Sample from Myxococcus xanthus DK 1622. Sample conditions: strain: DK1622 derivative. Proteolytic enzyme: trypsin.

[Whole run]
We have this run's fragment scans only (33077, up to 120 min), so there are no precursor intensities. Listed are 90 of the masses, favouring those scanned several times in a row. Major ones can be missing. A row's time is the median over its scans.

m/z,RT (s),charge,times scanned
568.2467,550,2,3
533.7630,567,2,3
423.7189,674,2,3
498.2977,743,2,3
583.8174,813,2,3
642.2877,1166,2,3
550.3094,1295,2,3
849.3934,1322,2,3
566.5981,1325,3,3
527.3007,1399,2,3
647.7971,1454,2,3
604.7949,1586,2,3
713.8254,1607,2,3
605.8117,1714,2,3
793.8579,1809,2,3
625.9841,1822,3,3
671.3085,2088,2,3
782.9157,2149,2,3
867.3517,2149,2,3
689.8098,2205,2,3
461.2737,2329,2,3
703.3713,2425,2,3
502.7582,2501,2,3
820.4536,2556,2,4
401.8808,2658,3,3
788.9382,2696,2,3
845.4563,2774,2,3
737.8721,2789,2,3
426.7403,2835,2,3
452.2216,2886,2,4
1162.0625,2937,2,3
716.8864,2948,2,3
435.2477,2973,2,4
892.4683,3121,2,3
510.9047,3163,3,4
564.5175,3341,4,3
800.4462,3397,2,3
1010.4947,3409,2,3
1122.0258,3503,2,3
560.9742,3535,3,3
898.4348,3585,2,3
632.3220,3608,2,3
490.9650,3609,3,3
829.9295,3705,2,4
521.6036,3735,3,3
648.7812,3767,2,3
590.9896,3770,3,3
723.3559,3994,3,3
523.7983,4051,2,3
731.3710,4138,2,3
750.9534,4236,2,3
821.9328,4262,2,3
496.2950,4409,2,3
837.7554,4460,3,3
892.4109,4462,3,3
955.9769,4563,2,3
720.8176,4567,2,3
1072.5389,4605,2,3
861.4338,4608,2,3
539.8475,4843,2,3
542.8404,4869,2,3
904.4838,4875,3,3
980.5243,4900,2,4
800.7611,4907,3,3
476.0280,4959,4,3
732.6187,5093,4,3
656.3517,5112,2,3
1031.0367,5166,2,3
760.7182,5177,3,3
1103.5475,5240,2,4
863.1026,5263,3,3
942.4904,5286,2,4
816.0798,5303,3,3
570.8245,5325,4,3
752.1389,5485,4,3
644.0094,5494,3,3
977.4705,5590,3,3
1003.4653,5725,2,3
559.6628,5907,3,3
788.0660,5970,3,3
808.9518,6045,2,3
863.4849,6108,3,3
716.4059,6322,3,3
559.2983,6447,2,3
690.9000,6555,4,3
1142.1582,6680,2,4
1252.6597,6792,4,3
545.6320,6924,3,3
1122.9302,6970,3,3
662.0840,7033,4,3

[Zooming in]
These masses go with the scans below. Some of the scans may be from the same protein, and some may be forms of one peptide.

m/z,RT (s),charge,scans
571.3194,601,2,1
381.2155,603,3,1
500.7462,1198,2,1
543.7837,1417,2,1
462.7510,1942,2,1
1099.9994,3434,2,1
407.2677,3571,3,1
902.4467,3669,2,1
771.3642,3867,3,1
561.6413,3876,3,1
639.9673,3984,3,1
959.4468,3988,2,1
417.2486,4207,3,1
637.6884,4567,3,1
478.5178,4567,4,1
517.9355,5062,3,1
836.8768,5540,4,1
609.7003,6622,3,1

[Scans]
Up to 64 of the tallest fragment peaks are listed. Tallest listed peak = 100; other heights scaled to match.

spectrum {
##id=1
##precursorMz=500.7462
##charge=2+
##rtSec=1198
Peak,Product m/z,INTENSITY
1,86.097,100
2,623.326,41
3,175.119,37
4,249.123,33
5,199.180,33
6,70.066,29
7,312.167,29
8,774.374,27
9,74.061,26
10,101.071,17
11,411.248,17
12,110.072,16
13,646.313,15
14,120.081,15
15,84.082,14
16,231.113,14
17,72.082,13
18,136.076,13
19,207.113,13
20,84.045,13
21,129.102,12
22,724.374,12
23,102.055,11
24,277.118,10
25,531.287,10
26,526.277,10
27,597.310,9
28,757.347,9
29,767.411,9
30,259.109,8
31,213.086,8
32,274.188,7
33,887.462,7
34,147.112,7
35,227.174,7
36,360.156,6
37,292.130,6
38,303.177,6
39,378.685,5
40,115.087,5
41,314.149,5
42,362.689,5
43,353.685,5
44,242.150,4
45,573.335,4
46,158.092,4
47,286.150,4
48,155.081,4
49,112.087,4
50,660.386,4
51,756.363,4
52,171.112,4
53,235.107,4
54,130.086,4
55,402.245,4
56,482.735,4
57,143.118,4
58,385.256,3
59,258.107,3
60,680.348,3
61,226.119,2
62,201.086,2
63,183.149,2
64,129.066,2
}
Candidates:
1) EFTPDVHR [98%]
Source protein: 4-alpha-glucanotransferase (malQ, Q1CYD7)
Assigned peaks:
imm P: 70.07
imm V: 72.08
imm T: 74.06
imm E-18: 84.05
a1: 102.06
imm H: 110.07
imm R-17: 112.09
imm F: 120.08
y1-17: 158.09
y1: 175.12
a2: 249.12
b2-18: 259.11
b2: 277.12
y5^2: 312.17
y6-18^2: 353.69
b3-18: 360.16
y6^2: 362.69
y3: 411.25
y4: 526.28
y5: 623.33
y6: 724.37
Another precursor seems to contribute: ILQDEVQR (2+), giving b2 227.17, y2 303.18, y3 402.25, y4 531.29, y5 646.31, y6 774.37, y7 887.46

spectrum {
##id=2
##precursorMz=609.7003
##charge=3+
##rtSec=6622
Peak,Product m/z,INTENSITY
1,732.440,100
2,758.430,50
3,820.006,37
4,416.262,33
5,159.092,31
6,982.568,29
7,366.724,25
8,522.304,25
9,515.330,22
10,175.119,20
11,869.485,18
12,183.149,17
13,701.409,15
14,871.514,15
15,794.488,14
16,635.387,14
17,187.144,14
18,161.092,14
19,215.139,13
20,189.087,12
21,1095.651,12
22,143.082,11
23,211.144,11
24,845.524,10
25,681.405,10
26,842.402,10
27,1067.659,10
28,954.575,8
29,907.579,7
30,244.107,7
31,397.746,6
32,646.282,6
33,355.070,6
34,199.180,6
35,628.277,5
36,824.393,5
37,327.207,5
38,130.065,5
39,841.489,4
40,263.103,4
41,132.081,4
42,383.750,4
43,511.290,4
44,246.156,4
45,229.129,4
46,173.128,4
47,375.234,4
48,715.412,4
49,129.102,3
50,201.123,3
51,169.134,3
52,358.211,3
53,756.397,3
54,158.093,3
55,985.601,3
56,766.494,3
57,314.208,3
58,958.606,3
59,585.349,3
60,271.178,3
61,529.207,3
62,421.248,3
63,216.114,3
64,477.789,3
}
Candidates:
1) STPGRLSGLLLPLFSLR [99%]
Source protein: 4-alpha-glucanotransferase (malQ, Q1CYD7)
Assigned peaks:
y1-17: 158.09
a2: 161.09
internal LS-28: 173.13
y1: 175.12
internal LP-28: 183.15
b2: 189.09
internal LS: 201.12
internal LP: 211.14
y2-17: 271.18
y3-17: 358.21
y6^2: 366.72
y3: 375.23
y4: 522.30
y5: 635.39
y6-17: 715.41
y6: 732.44
b8: 756.40
y15^2: 820.01
a9: 841.49
y7: 845.52
b9: 869.49
a10: 954.58
y8: 958.61
b10: 982.57
a11: 1067.66
b11: 1095.65
Another precursor seems to contribute: TLVC[+57.0215]DGPVLLGWVGLAR (3+), giving b2 215.14, y2 246.16, b3 314.21, y4 416.26, y5 515.33, b6 646.28, y6 701.41, y7 758.43, b8 842.40, y8 871.51

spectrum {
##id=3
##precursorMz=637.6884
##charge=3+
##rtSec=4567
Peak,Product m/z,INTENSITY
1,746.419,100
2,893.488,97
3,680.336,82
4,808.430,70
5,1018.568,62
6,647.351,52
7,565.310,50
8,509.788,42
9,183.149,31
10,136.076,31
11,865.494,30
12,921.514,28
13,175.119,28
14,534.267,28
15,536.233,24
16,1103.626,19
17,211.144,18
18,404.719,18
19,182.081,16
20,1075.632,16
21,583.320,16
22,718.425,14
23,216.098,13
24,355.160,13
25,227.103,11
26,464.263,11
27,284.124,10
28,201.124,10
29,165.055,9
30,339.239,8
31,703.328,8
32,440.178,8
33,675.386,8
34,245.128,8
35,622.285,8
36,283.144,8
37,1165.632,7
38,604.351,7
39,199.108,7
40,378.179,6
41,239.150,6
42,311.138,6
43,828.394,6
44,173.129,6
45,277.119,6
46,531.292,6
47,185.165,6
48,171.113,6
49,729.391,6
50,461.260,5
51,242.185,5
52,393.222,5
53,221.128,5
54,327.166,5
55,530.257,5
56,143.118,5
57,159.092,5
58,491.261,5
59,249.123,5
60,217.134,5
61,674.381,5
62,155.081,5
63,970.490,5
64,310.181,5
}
Candidates:
1) VRYDLVFPLKDTAFAR [99%]
Source protein: 4-alpha-glucanotransferase (malQ, Q1CYD7)
Assigned peaks:
imm Y: 136.08
y1: 175.12
internal PL-28: 183.15
internal PL: 211.14
internal FP-28: 217.13
b2-17: 239.15
internal LK: 242.19
internal FP: 245.13
internal PLK: 339.24
y3: 393.22
y7^2: 404.72
y8^2: 461.26
y4: 464.26
y9^2: 509.79
b4: 534.27
y5: 565.31
y10^2: 583.32
b5: 647.35
y6: 680.34
a6: 718.43
b6-17: 729.39
b6: 746.42
y7: 808.43
a7: 865.49
b7: 893.49
y8: 921.51
y9: 1018.57
a9: 1075.63
b9: 1103.63
y10: 1165.63

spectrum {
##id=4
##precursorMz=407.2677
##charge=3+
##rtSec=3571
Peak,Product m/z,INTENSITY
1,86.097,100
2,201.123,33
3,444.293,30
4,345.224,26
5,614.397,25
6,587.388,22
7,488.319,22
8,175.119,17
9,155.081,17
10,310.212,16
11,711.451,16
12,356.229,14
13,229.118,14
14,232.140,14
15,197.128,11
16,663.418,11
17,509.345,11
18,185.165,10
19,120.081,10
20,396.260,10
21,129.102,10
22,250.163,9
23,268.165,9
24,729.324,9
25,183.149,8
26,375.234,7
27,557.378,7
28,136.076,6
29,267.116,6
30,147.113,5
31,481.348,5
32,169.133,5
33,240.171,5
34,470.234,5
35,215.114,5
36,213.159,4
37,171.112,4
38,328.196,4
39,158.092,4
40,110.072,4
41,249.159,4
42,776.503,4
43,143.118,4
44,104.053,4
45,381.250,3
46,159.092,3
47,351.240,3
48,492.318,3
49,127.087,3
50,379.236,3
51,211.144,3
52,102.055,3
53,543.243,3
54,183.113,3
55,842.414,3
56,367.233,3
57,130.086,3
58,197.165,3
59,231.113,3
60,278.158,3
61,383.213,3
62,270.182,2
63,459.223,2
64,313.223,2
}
Candidates:
1) KAPVLPGIVIGR [99%]
Source protein: Lipoprotein releasing system, transmembrane protein, LolC/E family (MXAN_4730, Q1D381)
Assigned peaks:
imm L/I: 86.10
internal PG-28: 127.09
internal PG: 155.08
y1-17: 158.09
internal PV-28: 169.13
y1: 175.12
b2-17: 183.11
internal LP-28: 183.15
internal VL-28: 185.17
internal PV: 197.13
internal LP: 211.14
internal VL: 213.16
y2-17: 215.11
y2: 232.14
internal APV: 268.17
internal GIV: 270.18
internal PVL: 310.21
y3-17: 328.20
y3: 345.22
y7^2: 356.23
internal VLPG: 367.23
b4-17: 379.24
b4: 396.26
y4: 444.29
a5: 481.35
b5-17: 492.32
b5: 509.35
y5: 557.38
y6: 614.40
b7: 663.42
y7: 711.45
b8: 776.50
Another precursor seems to contribute: LGIPLWC[+57.0215]HAR (3+), giving b2 171.11, b4 381.25, y3 383.21, y4 543.24, y5 729.32, y6 842.41

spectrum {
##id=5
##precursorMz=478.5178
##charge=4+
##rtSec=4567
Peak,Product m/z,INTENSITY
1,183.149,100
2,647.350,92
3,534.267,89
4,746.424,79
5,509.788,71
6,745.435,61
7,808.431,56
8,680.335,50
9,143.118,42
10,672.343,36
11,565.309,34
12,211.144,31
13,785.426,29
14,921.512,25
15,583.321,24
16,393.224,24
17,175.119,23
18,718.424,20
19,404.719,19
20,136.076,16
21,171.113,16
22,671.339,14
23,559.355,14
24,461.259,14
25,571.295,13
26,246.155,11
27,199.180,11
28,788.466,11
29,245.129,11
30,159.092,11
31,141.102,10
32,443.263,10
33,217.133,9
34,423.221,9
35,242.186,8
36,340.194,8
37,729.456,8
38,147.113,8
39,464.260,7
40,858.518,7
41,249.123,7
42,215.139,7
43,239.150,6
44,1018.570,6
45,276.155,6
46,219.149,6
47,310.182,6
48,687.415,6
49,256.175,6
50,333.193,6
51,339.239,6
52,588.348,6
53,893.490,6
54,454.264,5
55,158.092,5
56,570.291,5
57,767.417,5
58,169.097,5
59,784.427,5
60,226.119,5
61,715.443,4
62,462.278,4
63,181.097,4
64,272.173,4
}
Same neutral mass as scan 3, in a different charge state and at about the same time. Recurring here: scan 3's y6, y7, y7^2, y8, y8^2, y9, y9^2 and y10^2.
Candidates:
1) VRYDLVFPLKDTAFAR [99%]
Source protein: 4-alpha-glucanotransferase (malQ, Q1CYD7)
Assigned peaks:
imm Y: 136.08
y1-17: 158.09
y1: 175.12
internal PL-28: 183.15
internal PL: 211.14
internal FP-28: 217.13
b2-17: 239.15
internal LK: 242.19
internal FP: 245.13
y2: 246.16
b2: 256.18
internal PLK: 339.24
y9^3: 340.19
y3: 393.22
y7^2: 404.72
internal PLKD: 454.26
y8^2: 461.26
y4: 464.26
y9^2: 509.79
b4: 534.27
y5: 565.31
y10^2: 583.32
b5: 647.35
y6: 680.34
a6: 718.42
b6: 746.42
y7: 808.43
b7: 893.49
y8: 921.51
y9: 1018.57
Another precursor seems to contribute: GLITFFEK (2+), giving y1 147.11, b2 171.11, y2 276.16, y3 423.22, y4 570.29, y5 671.34, y6 784.43

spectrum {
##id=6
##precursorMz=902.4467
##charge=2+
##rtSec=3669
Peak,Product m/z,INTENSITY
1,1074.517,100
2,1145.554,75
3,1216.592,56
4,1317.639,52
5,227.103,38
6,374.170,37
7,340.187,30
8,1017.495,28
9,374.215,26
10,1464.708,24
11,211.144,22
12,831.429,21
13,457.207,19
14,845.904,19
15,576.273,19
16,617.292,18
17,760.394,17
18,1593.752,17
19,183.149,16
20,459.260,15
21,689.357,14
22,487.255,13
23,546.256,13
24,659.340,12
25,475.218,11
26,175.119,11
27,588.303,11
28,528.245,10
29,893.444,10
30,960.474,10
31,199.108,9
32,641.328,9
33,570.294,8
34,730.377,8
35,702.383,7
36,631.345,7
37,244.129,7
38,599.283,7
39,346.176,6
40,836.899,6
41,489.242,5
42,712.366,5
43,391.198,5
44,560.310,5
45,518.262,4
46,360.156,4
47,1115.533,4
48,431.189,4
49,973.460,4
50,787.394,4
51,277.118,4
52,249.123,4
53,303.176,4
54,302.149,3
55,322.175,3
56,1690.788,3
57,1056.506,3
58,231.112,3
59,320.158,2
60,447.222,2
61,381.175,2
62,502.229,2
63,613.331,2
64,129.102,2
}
Candidates:
1) LPEFTAAGGEAALSDAQR [99%]
Source protein: 4-alpha-glucanotransferase (malQ, Q1CYD7)
Assigned peaks:
y1: 175.12
a2: 183.15
internal PE-28: 199.11
b2: 211.14
internal PE: 227.10
internal FT-18: 231.11
internal TAA: 244.13
internal FT: 249.12
internal EF: 277.12
internal FTA-18: 302.15
y2: 303.18
internal FTA: 320.16
b3-18: 322.18
b3: 340.19
internal PEF: 374.17
y3: 374.22
internal FTAA: 391.20
a4: 459.26
internal PEFT: 475.22
b4: 487.26
y4: 489.24
internal PEFTA: 546.26
a5: 560.31
b5-18: 570.29
y5: 576.27
b5: 588.30
internal PEFTAA: 617.29
a6: 631.35
b6-18: 641.33
b6: 659.34
y6: 689.36
a7: 702.38
b7-18: 712.37
b7: 730.38
y7: 760.39
b8: 787.39
y8: 831.43
y17-18^2: 836.90
y17^2: 845.90
parent-18^2: 893.44
y9: 960.47
b10: 973.46
y10: 1017.50
y11-18: 1056.51
y11: 1074.52
b12: 1115.53
y12: 1145.55
y13: 1216.59
y14: 1317.64
y15: 1464.71
y16: 1593.75
y17: 1690.79

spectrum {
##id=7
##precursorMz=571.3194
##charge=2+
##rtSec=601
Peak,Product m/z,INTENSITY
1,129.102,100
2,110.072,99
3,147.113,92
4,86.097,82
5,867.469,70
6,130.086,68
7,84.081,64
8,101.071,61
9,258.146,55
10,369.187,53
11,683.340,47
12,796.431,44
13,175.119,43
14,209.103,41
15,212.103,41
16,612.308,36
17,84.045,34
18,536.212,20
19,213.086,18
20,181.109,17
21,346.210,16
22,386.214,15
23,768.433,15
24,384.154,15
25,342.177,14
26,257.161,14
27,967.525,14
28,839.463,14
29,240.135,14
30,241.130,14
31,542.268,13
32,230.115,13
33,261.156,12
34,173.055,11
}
Candidates:
1) TRQPEALAQK [98%]
Source protein: 4-alpha-glucanotransferase (malQ, Q1CYD7)
Assigned peaks:
imm E-18: 84.05
imm K-17: 84.08
imm L/I: 86.10
imm Q: 101.07
y1-18: 129.10
y1-17: 130.09
y1: 147.11
b2-17: 241.13
y2-18: 257.16
y2-17: 258.15
b6^2: 342.18
y3: 346.21
b3-17: 369.19
b3: 386.21
b5: 612.31
b6: 683.34
a7: 768.43
b7: 796.43
b8: 867.47

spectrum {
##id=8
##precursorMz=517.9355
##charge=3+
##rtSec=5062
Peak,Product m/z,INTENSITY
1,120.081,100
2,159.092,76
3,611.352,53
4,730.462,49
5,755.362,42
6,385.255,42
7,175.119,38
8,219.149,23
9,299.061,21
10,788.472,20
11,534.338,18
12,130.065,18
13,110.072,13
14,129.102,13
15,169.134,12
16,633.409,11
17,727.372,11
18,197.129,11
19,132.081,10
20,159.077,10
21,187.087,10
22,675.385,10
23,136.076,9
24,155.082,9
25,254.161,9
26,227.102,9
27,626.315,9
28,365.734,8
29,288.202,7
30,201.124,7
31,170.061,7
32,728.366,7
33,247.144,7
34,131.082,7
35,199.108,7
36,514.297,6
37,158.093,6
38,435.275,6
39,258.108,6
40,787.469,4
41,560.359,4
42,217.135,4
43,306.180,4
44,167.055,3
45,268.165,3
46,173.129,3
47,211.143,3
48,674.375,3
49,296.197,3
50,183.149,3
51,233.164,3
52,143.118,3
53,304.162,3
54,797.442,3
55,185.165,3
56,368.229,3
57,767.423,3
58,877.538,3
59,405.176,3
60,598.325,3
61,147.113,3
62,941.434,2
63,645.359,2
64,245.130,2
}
Candidates:
1) RPWWEWPEPLR [99%]
Source protein: 4-alpha-glucanotransferase (malQ, Q1CYD7)
Assigned peaks:
y1-17: 158.09
imm W: 159.09
y1: 175.12
b2: 254.16
y2: 288.20
y5^2: 306.18
y3-17: 368.23
y3: 385.26
y4: 514.30
a4: 598.33
y5: 611.35
b4: 626.32
a5: 727.37
b5: 755.36
y6: 797.44
b6: 941.43

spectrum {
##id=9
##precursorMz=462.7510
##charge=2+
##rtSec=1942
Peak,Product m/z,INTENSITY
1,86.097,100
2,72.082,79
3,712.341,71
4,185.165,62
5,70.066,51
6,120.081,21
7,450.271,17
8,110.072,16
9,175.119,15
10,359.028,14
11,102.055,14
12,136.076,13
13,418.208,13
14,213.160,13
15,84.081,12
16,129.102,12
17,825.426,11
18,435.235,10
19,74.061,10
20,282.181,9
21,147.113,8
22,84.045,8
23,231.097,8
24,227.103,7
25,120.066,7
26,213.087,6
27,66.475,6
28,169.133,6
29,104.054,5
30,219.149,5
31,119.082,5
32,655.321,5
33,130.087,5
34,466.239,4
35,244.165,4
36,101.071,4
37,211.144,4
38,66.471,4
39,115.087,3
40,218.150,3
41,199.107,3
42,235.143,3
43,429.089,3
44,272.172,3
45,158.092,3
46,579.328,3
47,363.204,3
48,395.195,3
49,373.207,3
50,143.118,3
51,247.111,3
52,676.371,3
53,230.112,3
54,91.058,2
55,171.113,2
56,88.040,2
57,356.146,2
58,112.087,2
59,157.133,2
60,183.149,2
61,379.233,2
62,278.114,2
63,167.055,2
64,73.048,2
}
Candidates:
1) VLGGYPYR [99%]
Source protein: Lipoprotein releasing system, transmembrane protein, LolC/E family (MXAN_4730, Q1D381)
Assigned peaks:
imm P: 70.07
imm V: 72.08
imm L/I: 86.10
imm R-17: 112.09
imm Y: 136.08
internal LG-28: 143.12
y1-17: 158.09
internal LG: 171.11
y1: 175.12
a2: 185.17
b2: 213.16
internal GGY: 278.11
y3-17: 418.21
y3: 435.24
y5: 655.32
y6: 712.34
y7: 825.43

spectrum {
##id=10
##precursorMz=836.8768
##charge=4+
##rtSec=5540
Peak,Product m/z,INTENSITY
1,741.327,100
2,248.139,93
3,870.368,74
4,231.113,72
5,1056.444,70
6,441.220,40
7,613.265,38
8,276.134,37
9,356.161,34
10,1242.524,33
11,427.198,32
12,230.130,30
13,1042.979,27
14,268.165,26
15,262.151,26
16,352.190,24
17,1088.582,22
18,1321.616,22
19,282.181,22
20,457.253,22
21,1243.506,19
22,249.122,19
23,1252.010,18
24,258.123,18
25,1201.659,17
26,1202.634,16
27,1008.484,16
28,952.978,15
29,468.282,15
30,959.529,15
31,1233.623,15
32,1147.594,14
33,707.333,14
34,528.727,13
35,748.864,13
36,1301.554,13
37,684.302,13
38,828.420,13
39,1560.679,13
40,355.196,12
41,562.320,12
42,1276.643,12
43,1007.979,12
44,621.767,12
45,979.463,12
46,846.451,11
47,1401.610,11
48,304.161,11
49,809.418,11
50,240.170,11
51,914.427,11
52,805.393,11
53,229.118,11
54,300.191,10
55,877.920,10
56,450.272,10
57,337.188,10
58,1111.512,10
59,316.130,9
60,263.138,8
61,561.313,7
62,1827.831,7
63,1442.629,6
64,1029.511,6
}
Candidates:
1) QFPAVSLVTTGTHDTDTMAEWWEGAGDHER [90%]
Source protein: 4-alpha-glucanotransferase (malQ, Q1CYD7)
Assigned peaks:
a2: 248.14
b2-18: 258.12
internal PAV: 268.17
b2: 276.13
internal VSL-18: 282.18
internal VSL: 300.19
y2: 304.16
internal EW: 316.13
internal PAVS: 355.20
b3-17: 356.16
b4-17: 427.20
y3: 441.22
internal PAVSL: 468.28
y9^2: 528.73
y5: 613.27
y10^2: 621.77
y6: 684.30
y7: 741.33
y8: 870.37
b17-17^2: 877.92
b20-18^2: 1042.98
y9: 1056.44
b12: 1202.63
y10: 1242.52
y22-17^2: 1243.51
y22^2: 1252.01
y23^2: 1301.55
y25^2: 1401.61

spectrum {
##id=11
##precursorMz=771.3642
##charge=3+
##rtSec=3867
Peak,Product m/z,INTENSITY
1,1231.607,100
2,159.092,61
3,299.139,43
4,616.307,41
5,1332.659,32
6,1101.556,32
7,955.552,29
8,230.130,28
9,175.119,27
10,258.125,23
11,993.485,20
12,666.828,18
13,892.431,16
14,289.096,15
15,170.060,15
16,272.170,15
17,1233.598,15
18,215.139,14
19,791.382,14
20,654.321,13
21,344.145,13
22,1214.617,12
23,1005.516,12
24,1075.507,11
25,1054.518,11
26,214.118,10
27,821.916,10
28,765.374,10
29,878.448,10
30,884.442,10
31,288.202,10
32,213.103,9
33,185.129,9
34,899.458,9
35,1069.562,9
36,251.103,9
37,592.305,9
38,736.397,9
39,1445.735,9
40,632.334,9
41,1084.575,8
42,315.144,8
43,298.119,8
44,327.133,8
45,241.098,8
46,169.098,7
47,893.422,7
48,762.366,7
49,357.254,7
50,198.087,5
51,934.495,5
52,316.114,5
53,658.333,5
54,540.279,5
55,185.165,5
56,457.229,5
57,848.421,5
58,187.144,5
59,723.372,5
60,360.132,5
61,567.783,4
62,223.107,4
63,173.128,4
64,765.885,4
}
Candidates:
1) WAGC[+57.0215]AASYLTPELTHNTTYR [99%]
Source protein: Conserved domain protein (MXAN_4798, Q1D314)
Assigned peaks:
imm W: 159.09
y1: 175.12
internal LT-28: 187.14
internal LT: 215.14
internal SY-28: 223.11
a2: 230.13
internal SY: 251.10
b2: 258.13
internal AGC[+57.0215]: 289.10
b3: 315.14
internal AGC[+57.0215]A: 360.13
y4: 540.28
y9^2: 567.78
y10^2: 616.31
y5: 654.32
y11^2: 666.83
y12^2: 723.37
y6: 791.38
y14^2: 848.42
y7: 892.43
y8: 1005.52
y10: 1231.61
y11: 1332.66
y12: 1445.74

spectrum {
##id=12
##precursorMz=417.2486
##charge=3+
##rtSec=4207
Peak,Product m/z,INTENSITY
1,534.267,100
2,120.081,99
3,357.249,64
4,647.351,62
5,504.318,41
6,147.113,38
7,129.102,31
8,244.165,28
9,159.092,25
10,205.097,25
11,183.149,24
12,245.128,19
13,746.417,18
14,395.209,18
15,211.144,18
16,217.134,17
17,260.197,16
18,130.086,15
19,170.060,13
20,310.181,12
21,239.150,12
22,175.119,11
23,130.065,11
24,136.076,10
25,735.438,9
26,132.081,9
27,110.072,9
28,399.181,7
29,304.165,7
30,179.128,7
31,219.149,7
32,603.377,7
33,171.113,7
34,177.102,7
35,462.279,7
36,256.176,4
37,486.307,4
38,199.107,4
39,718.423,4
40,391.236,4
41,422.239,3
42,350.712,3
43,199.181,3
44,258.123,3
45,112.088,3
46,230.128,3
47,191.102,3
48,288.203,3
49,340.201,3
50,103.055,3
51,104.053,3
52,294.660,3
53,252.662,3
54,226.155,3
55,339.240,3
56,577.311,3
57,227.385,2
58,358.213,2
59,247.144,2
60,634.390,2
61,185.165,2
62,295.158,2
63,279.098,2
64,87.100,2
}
Compared with scan 5, the neutral mass is about 661.32 Da lighter. Shared peaks include scan 5's b2, b4, b5 and b6. Moved by the same mass, divided by the ion's charge: that scan's y7 to 147.11 (y1 here), y8 to 260.20 (y2 here), y9 to 357.25 (y3 here), y9^2 to 179.13 (y3^2 here), y10^2 to 252.66 (y4^2 here).
Candidates:
1) VRYDLVFPLK [99%]
Source protein: 4-alpha-glucanotransferase (malQ, Q1CYD7)
Assigned peaks:
imm R-17: 112.09
b2-17^2: 120.08
y1-18: 129.10
y1-17: 130.09
imm Y: 136.08
y1: 147.11
y3^2: 179.13
internal PL-28: 183.15
internal PL: 211.14
internal FP-28: 217.13
internal VF-28: 219.15
b2-17: 239.15
internal FP: 245.13
internal VF: 247.14
y4^2: 252.66
b2: 256.18
y2: 260.20
internal YD: 279.10
y3-18: 339.24
y3: 357.25
internal FPL: 358.21
y4-18: 486.31
y4: 504.32
b4: 534.27
b5: 647.35
a6: 718.42
b6: 746.42

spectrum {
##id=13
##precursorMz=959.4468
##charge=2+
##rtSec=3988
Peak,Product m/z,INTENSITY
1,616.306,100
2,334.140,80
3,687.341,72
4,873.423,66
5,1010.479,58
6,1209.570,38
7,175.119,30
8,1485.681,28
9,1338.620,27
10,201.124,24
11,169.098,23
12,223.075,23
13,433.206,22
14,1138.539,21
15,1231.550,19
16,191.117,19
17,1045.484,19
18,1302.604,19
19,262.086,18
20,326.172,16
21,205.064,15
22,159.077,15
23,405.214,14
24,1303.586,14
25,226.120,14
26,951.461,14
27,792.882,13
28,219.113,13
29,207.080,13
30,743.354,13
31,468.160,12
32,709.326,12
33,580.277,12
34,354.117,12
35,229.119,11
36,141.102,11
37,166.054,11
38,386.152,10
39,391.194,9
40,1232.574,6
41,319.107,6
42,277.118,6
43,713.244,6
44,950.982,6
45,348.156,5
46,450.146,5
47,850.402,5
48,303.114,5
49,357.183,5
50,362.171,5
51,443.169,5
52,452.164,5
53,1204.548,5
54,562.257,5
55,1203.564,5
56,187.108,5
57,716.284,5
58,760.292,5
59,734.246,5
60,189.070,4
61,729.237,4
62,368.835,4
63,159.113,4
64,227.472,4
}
Candidates:
1) AFDVFEAQHWAPQSER [99%]
Source protein: 4-alpha-glucanotransferase (malQ, Q1CYD7)
Assigned peaks:
internal AP-28: 141.10
internal AP: 169.10
y1: 175.12
a2: 191.12
b2: 219.11
internal PQ: 226.12
internal FE: 277.12
b3: 334.14
internal FEA: 348.16
internal FDV: 362.17
y3: 391.19
a4: 405.21
b4: 433.21
b5: 580.28
y5: 616.31
y6: 687.34
b6: 709.33
y12^2: 743.35
y13^2: 792.88
y14^2: 850.40
y7: 873.42
y8: 1010.48
b9: 1045.48
y9: 1138.54
a10: 1203.56
y10: 1209.57
b10: 1231.55
b11: 1302.60
y11: 1338.62
y12: 1485.68

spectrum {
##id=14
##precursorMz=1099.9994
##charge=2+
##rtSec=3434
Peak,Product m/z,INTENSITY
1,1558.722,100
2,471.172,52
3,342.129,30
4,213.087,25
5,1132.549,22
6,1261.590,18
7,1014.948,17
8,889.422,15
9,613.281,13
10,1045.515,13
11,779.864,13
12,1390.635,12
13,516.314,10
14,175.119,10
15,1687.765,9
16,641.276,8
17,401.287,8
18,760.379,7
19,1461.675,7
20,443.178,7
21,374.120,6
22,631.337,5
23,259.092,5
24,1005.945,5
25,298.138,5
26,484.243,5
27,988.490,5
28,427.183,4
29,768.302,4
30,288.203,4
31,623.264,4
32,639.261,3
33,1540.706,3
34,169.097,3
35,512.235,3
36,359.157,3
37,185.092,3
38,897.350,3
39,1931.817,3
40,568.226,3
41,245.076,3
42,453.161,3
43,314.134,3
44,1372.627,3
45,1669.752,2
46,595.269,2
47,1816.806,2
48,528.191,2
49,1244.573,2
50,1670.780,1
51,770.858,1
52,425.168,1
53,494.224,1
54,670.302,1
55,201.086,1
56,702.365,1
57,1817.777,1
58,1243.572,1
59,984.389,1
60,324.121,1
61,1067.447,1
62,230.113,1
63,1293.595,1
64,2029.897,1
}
Candidates:
1) GLPDEEPAEESGVEEDDIIR [99%]
Source protein: Lipoprotein releasing system, transmembrane protein, LolC/E family (MXAN_4730, Q1D381)
Assigned peaks:
internal PA: 169.10
y1: 175.12
internal PD-28: 185.09
internal AE: 201.09
internal PD: 213.09
internal DE: 245.08
internal EE: 259.09
y2: 288.20
internal EPA: 298.14
internal PDE-18: 324.12
internal PDE: 342.13
internal DEE: 374.12
y3: 401.29
internal EEPA: 427.18
internal PDEE: 471.17
a5: 484.24
b5-18: 494.22
b5: 512.24
y4: 516.31
internal PDEEP: 568.23
a6: 613.28
b6-18: 623.26
y5: 631.34
internal PDEEPA: 639.26
b6: 641.28
y6: 760.38
y14-18^2: 770.86
y14^2: 779.86
y7: 889.42
y8: 988.49
y18-18^2: 1005.95
y18^2: 1014.95
y9: 1045.52
b10: 1067.45
y10: 1132.55
y11-18: 1243.57
y11-17: 1244.57
y11: 1261.59
y12-18: 1372.63
y12: 1390.64
y13: 1461.68
y14-18: 1540.71
y14: 1558.72
y15-18: 1669.75
y15: 1687.77
y16: 1816.81
y17: 1931.82

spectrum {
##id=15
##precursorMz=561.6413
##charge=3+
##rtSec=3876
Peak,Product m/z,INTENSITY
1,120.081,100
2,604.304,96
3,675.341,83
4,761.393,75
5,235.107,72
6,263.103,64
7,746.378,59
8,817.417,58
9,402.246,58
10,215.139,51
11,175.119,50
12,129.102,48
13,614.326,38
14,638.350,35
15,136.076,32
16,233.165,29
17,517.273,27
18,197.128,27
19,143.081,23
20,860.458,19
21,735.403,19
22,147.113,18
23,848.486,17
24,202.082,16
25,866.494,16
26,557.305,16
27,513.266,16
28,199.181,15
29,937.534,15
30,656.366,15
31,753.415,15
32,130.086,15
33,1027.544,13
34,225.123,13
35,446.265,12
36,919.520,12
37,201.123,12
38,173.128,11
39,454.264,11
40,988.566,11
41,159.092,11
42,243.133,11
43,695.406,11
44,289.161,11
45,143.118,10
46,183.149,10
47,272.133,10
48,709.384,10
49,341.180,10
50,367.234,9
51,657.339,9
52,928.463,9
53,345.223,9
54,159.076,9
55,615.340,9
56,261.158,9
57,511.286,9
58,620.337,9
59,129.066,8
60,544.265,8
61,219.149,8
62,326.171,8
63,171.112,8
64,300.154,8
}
Candidates:
1) ELGLKDPLAAASDLNR [99%]
Source protein: Lipoprotein releasing system, transmembrane protein, LolC/E family (MXAN_4730, Q1D381)
Assigned peaks:
internal AA: 143.08
internal LG-28: 143.12
internal AS: 159.08
internal LG: 171.11
y1: 175.12
a2: 215.14
b2-18: 225.12
b2: 243.13
y2-17: 272.13
y2: 289.16
b3: 300.15
internal DPL: 326.17
internal KDP: 341.18
y3: 402.25
internal LKDP: 454.26
internal PLAAAS: 511.29
y4: 517.27
y5: 604.30
b6-18: 638.35
b6: 656.37
y6: 675.34
b7-18: 735.40
y7: 746.38
b7: 753.42
y8: 817.42
b8-18: 848.49
b8: 866.49
b9-18: 919.52
b9: 937.53
y10: 1027.54

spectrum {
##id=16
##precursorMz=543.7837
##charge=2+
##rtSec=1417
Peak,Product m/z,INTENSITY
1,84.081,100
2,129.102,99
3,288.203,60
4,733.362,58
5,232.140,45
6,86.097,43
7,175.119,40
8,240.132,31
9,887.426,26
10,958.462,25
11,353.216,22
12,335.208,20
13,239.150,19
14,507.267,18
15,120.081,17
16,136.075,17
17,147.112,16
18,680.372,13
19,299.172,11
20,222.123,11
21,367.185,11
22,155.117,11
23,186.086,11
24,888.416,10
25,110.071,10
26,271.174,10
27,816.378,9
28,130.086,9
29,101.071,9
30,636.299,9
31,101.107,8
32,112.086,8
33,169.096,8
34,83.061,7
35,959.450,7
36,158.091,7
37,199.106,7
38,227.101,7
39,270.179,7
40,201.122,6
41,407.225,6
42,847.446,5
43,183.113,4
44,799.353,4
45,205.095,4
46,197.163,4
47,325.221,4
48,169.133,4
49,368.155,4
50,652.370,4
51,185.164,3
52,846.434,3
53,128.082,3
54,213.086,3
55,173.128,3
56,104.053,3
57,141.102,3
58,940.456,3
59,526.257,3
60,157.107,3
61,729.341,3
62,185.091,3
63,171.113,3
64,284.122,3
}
Candidates:
1) KAASYYDLR [99%]
Source protein: 4-alpha-glucanotransferase (malQ, Q1CYD7)
Assigned peaks:
imm K-17: 84.08
imm L/I: 86.10
a1: 101.11
imm R-17: 112.09
imm Y: 136.08
y1-18: 157.11
y1-17: 158.09
y1: 175.12
b2-17: 183.11
b3: 271.17
y2: 288.20
b7: 799.35
y6: 816.38
y7: 887.43
y8-18: 940.46
y8: 958.46

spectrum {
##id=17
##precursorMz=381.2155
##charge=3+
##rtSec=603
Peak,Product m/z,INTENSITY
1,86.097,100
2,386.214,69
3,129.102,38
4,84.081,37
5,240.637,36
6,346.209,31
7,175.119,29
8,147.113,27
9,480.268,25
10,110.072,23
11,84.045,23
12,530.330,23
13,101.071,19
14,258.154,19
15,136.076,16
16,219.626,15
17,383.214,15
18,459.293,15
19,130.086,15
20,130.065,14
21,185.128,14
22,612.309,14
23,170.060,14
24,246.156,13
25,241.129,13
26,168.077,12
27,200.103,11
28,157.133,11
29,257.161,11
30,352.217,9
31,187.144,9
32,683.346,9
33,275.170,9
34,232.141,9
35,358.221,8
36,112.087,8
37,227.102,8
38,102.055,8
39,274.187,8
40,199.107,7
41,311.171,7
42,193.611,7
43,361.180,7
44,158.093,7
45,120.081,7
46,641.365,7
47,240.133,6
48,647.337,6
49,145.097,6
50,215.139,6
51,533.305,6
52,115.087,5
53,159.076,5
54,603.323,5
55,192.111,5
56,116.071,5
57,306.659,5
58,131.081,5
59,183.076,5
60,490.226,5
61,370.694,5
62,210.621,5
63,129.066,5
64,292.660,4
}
Same neutral mass as scan 7, in a different charge state and at about the same time. Recurring here: that scan's b3, b5, b6, y1 and y3.
Candidates:
1) TRQPEALAQK [99%]
Source protein: 4-alpha-glucanotransferase (malQ, Q1CYD7)
Assigned peaks:
imm E-18: 84.05
imm K-17: 84.08
imm L/I: 86.10
imm Q: 101.07
imm E: 102.06
imm R-17: 112.09
y1-18: 129.10
y1-17: 130.09
y1: 147.11
b3^2: 193.61
b2-17: 241.13
y2-18: 257.16
b2: 258.15
y2: 275.17
b5^2: 306.66
y3: 346.21
a3: 358.22
b3: 386.21
y4: 459.29
y5: 530.33
b5: 612.31
y6-18: 641.37
b6: 683.35

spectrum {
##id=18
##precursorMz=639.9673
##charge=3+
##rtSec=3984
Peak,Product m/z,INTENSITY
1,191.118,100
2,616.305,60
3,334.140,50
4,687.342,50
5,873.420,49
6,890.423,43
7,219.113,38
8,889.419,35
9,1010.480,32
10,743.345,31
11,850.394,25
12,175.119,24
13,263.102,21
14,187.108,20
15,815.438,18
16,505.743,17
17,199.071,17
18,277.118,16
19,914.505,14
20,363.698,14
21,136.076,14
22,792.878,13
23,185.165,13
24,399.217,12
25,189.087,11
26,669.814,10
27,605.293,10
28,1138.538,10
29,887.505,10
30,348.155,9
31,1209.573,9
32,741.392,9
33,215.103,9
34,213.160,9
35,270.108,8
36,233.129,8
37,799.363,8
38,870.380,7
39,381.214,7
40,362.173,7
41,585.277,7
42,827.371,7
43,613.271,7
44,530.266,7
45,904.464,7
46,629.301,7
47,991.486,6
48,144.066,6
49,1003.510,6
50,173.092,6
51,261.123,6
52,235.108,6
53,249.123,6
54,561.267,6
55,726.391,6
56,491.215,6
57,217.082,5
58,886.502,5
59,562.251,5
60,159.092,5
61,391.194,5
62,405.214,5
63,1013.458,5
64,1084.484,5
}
The same neutral mass as scan 13, in a different charge state and at about the same time. Recurring here: scan 13's y6, y7, y8, y9, y10, y12^2, y13^2 and y14^2.
Candidates:
1) AFDVFEAQHWAPQSER [99%]
Source protein: 4-alpha-glucanotransferase (malQ, Q1CYD7)
Assigned peaks:
imm W: 159.09
y1: 175.12
internal DV-28: 187.11
internal SE-28: 189.09
a2: 191.12
internal SE-18: 199.07
internal DV: 215.10
internal SE: 217.08
b2: 219.11
internal FD-28: 235.11
internal FE-28: 249.12
internal FD: 263.10
internal FE: 277.12
b3: 334.14
internal FEA: 348.16
internal FDV: 362.17
y3: 391.19
internal DVFE: 491.22
y8^2: 505.74
y10^2: 605.29
y5: 616.31
y11^2: 669.81
y6: 687.34
y12^2: 743.35
y13^2: 792.88
b14-17^2: 799.36
y14^2: 850.39
y7: 873.42
y8: 1010.48
y9: 1138.54
y10: 1209.57

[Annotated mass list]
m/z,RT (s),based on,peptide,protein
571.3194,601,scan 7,TRQPEALAQK,malQ
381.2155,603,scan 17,TRQPEALAQK,malQ
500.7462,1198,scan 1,EFTPDVHR,malQ
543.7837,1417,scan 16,KAASYYDLR,malQ
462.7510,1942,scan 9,VLGGYPYR,"Lipoprotein releasing system, transmembrane protein, LolC/E family (Q1D381)"
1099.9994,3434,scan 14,GLPDEEPAEESGVEEDDIIR,"Lipoprotein releasing system, transmembrane protein, LolC/E family (Q1D381)"
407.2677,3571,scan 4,KAPVLPGIVIGR,"Lipoprotein releasing system, transmembrane protein, LolC/E family (Q1D381)"
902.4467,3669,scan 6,LPEFTAAGGEAALSDAQR,malQ
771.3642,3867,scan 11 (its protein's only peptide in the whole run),WAGC[+57.0215]AASYLTPELTHNTTYR,Conserved domain protein (Q1D314) (rests on one peptide)
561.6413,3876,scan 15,ELGLKDPLAAASDLNR,"Lipoprotein releasing system, transmembrane protein, LolC/E family (Q1D381)"
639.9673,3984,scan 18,AFDVFEAQHWAPQSER,malQ
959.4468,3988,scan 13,AFDVFEAQHWAPQSER,malQ
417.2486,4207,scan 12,VRYDLVFPLK,malQ
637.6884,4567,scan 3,VRYDLVFPLKDTAFAR,malQ
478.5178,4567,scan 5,VRYDLVFPLKDTAFAR,malQ
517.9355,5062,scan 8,RPWWEWPEPLR,malQ
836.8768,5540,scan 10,QFPAVSLVTTGTHDTDTMAEWWEGAGDHER,malQ
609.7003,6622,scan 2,STPGRLSGLLLPLFSLR,malQ

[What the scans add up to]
- Scans 1, 2, 3, 5, 6, 7, 8, 10, 12, 13, 16, 17 and 18: 10 peptides of 4-alpha-glucanotransferase (malQ, Q1CYD7). These scans cover residues 2-18, 80-97, 109-140, 171-191, 293-301, 390-419 and 437-444 of its 516 residues.
- Scans 4, 9, 14 and 15: 4 peptides of Lipoprotein releasing system, transmembrane protein, LolC/E family (MXAN_4730, Q1D381). These scans cover residues 344-359, 497-516, 523-534 and 627-634 of its 789 residues.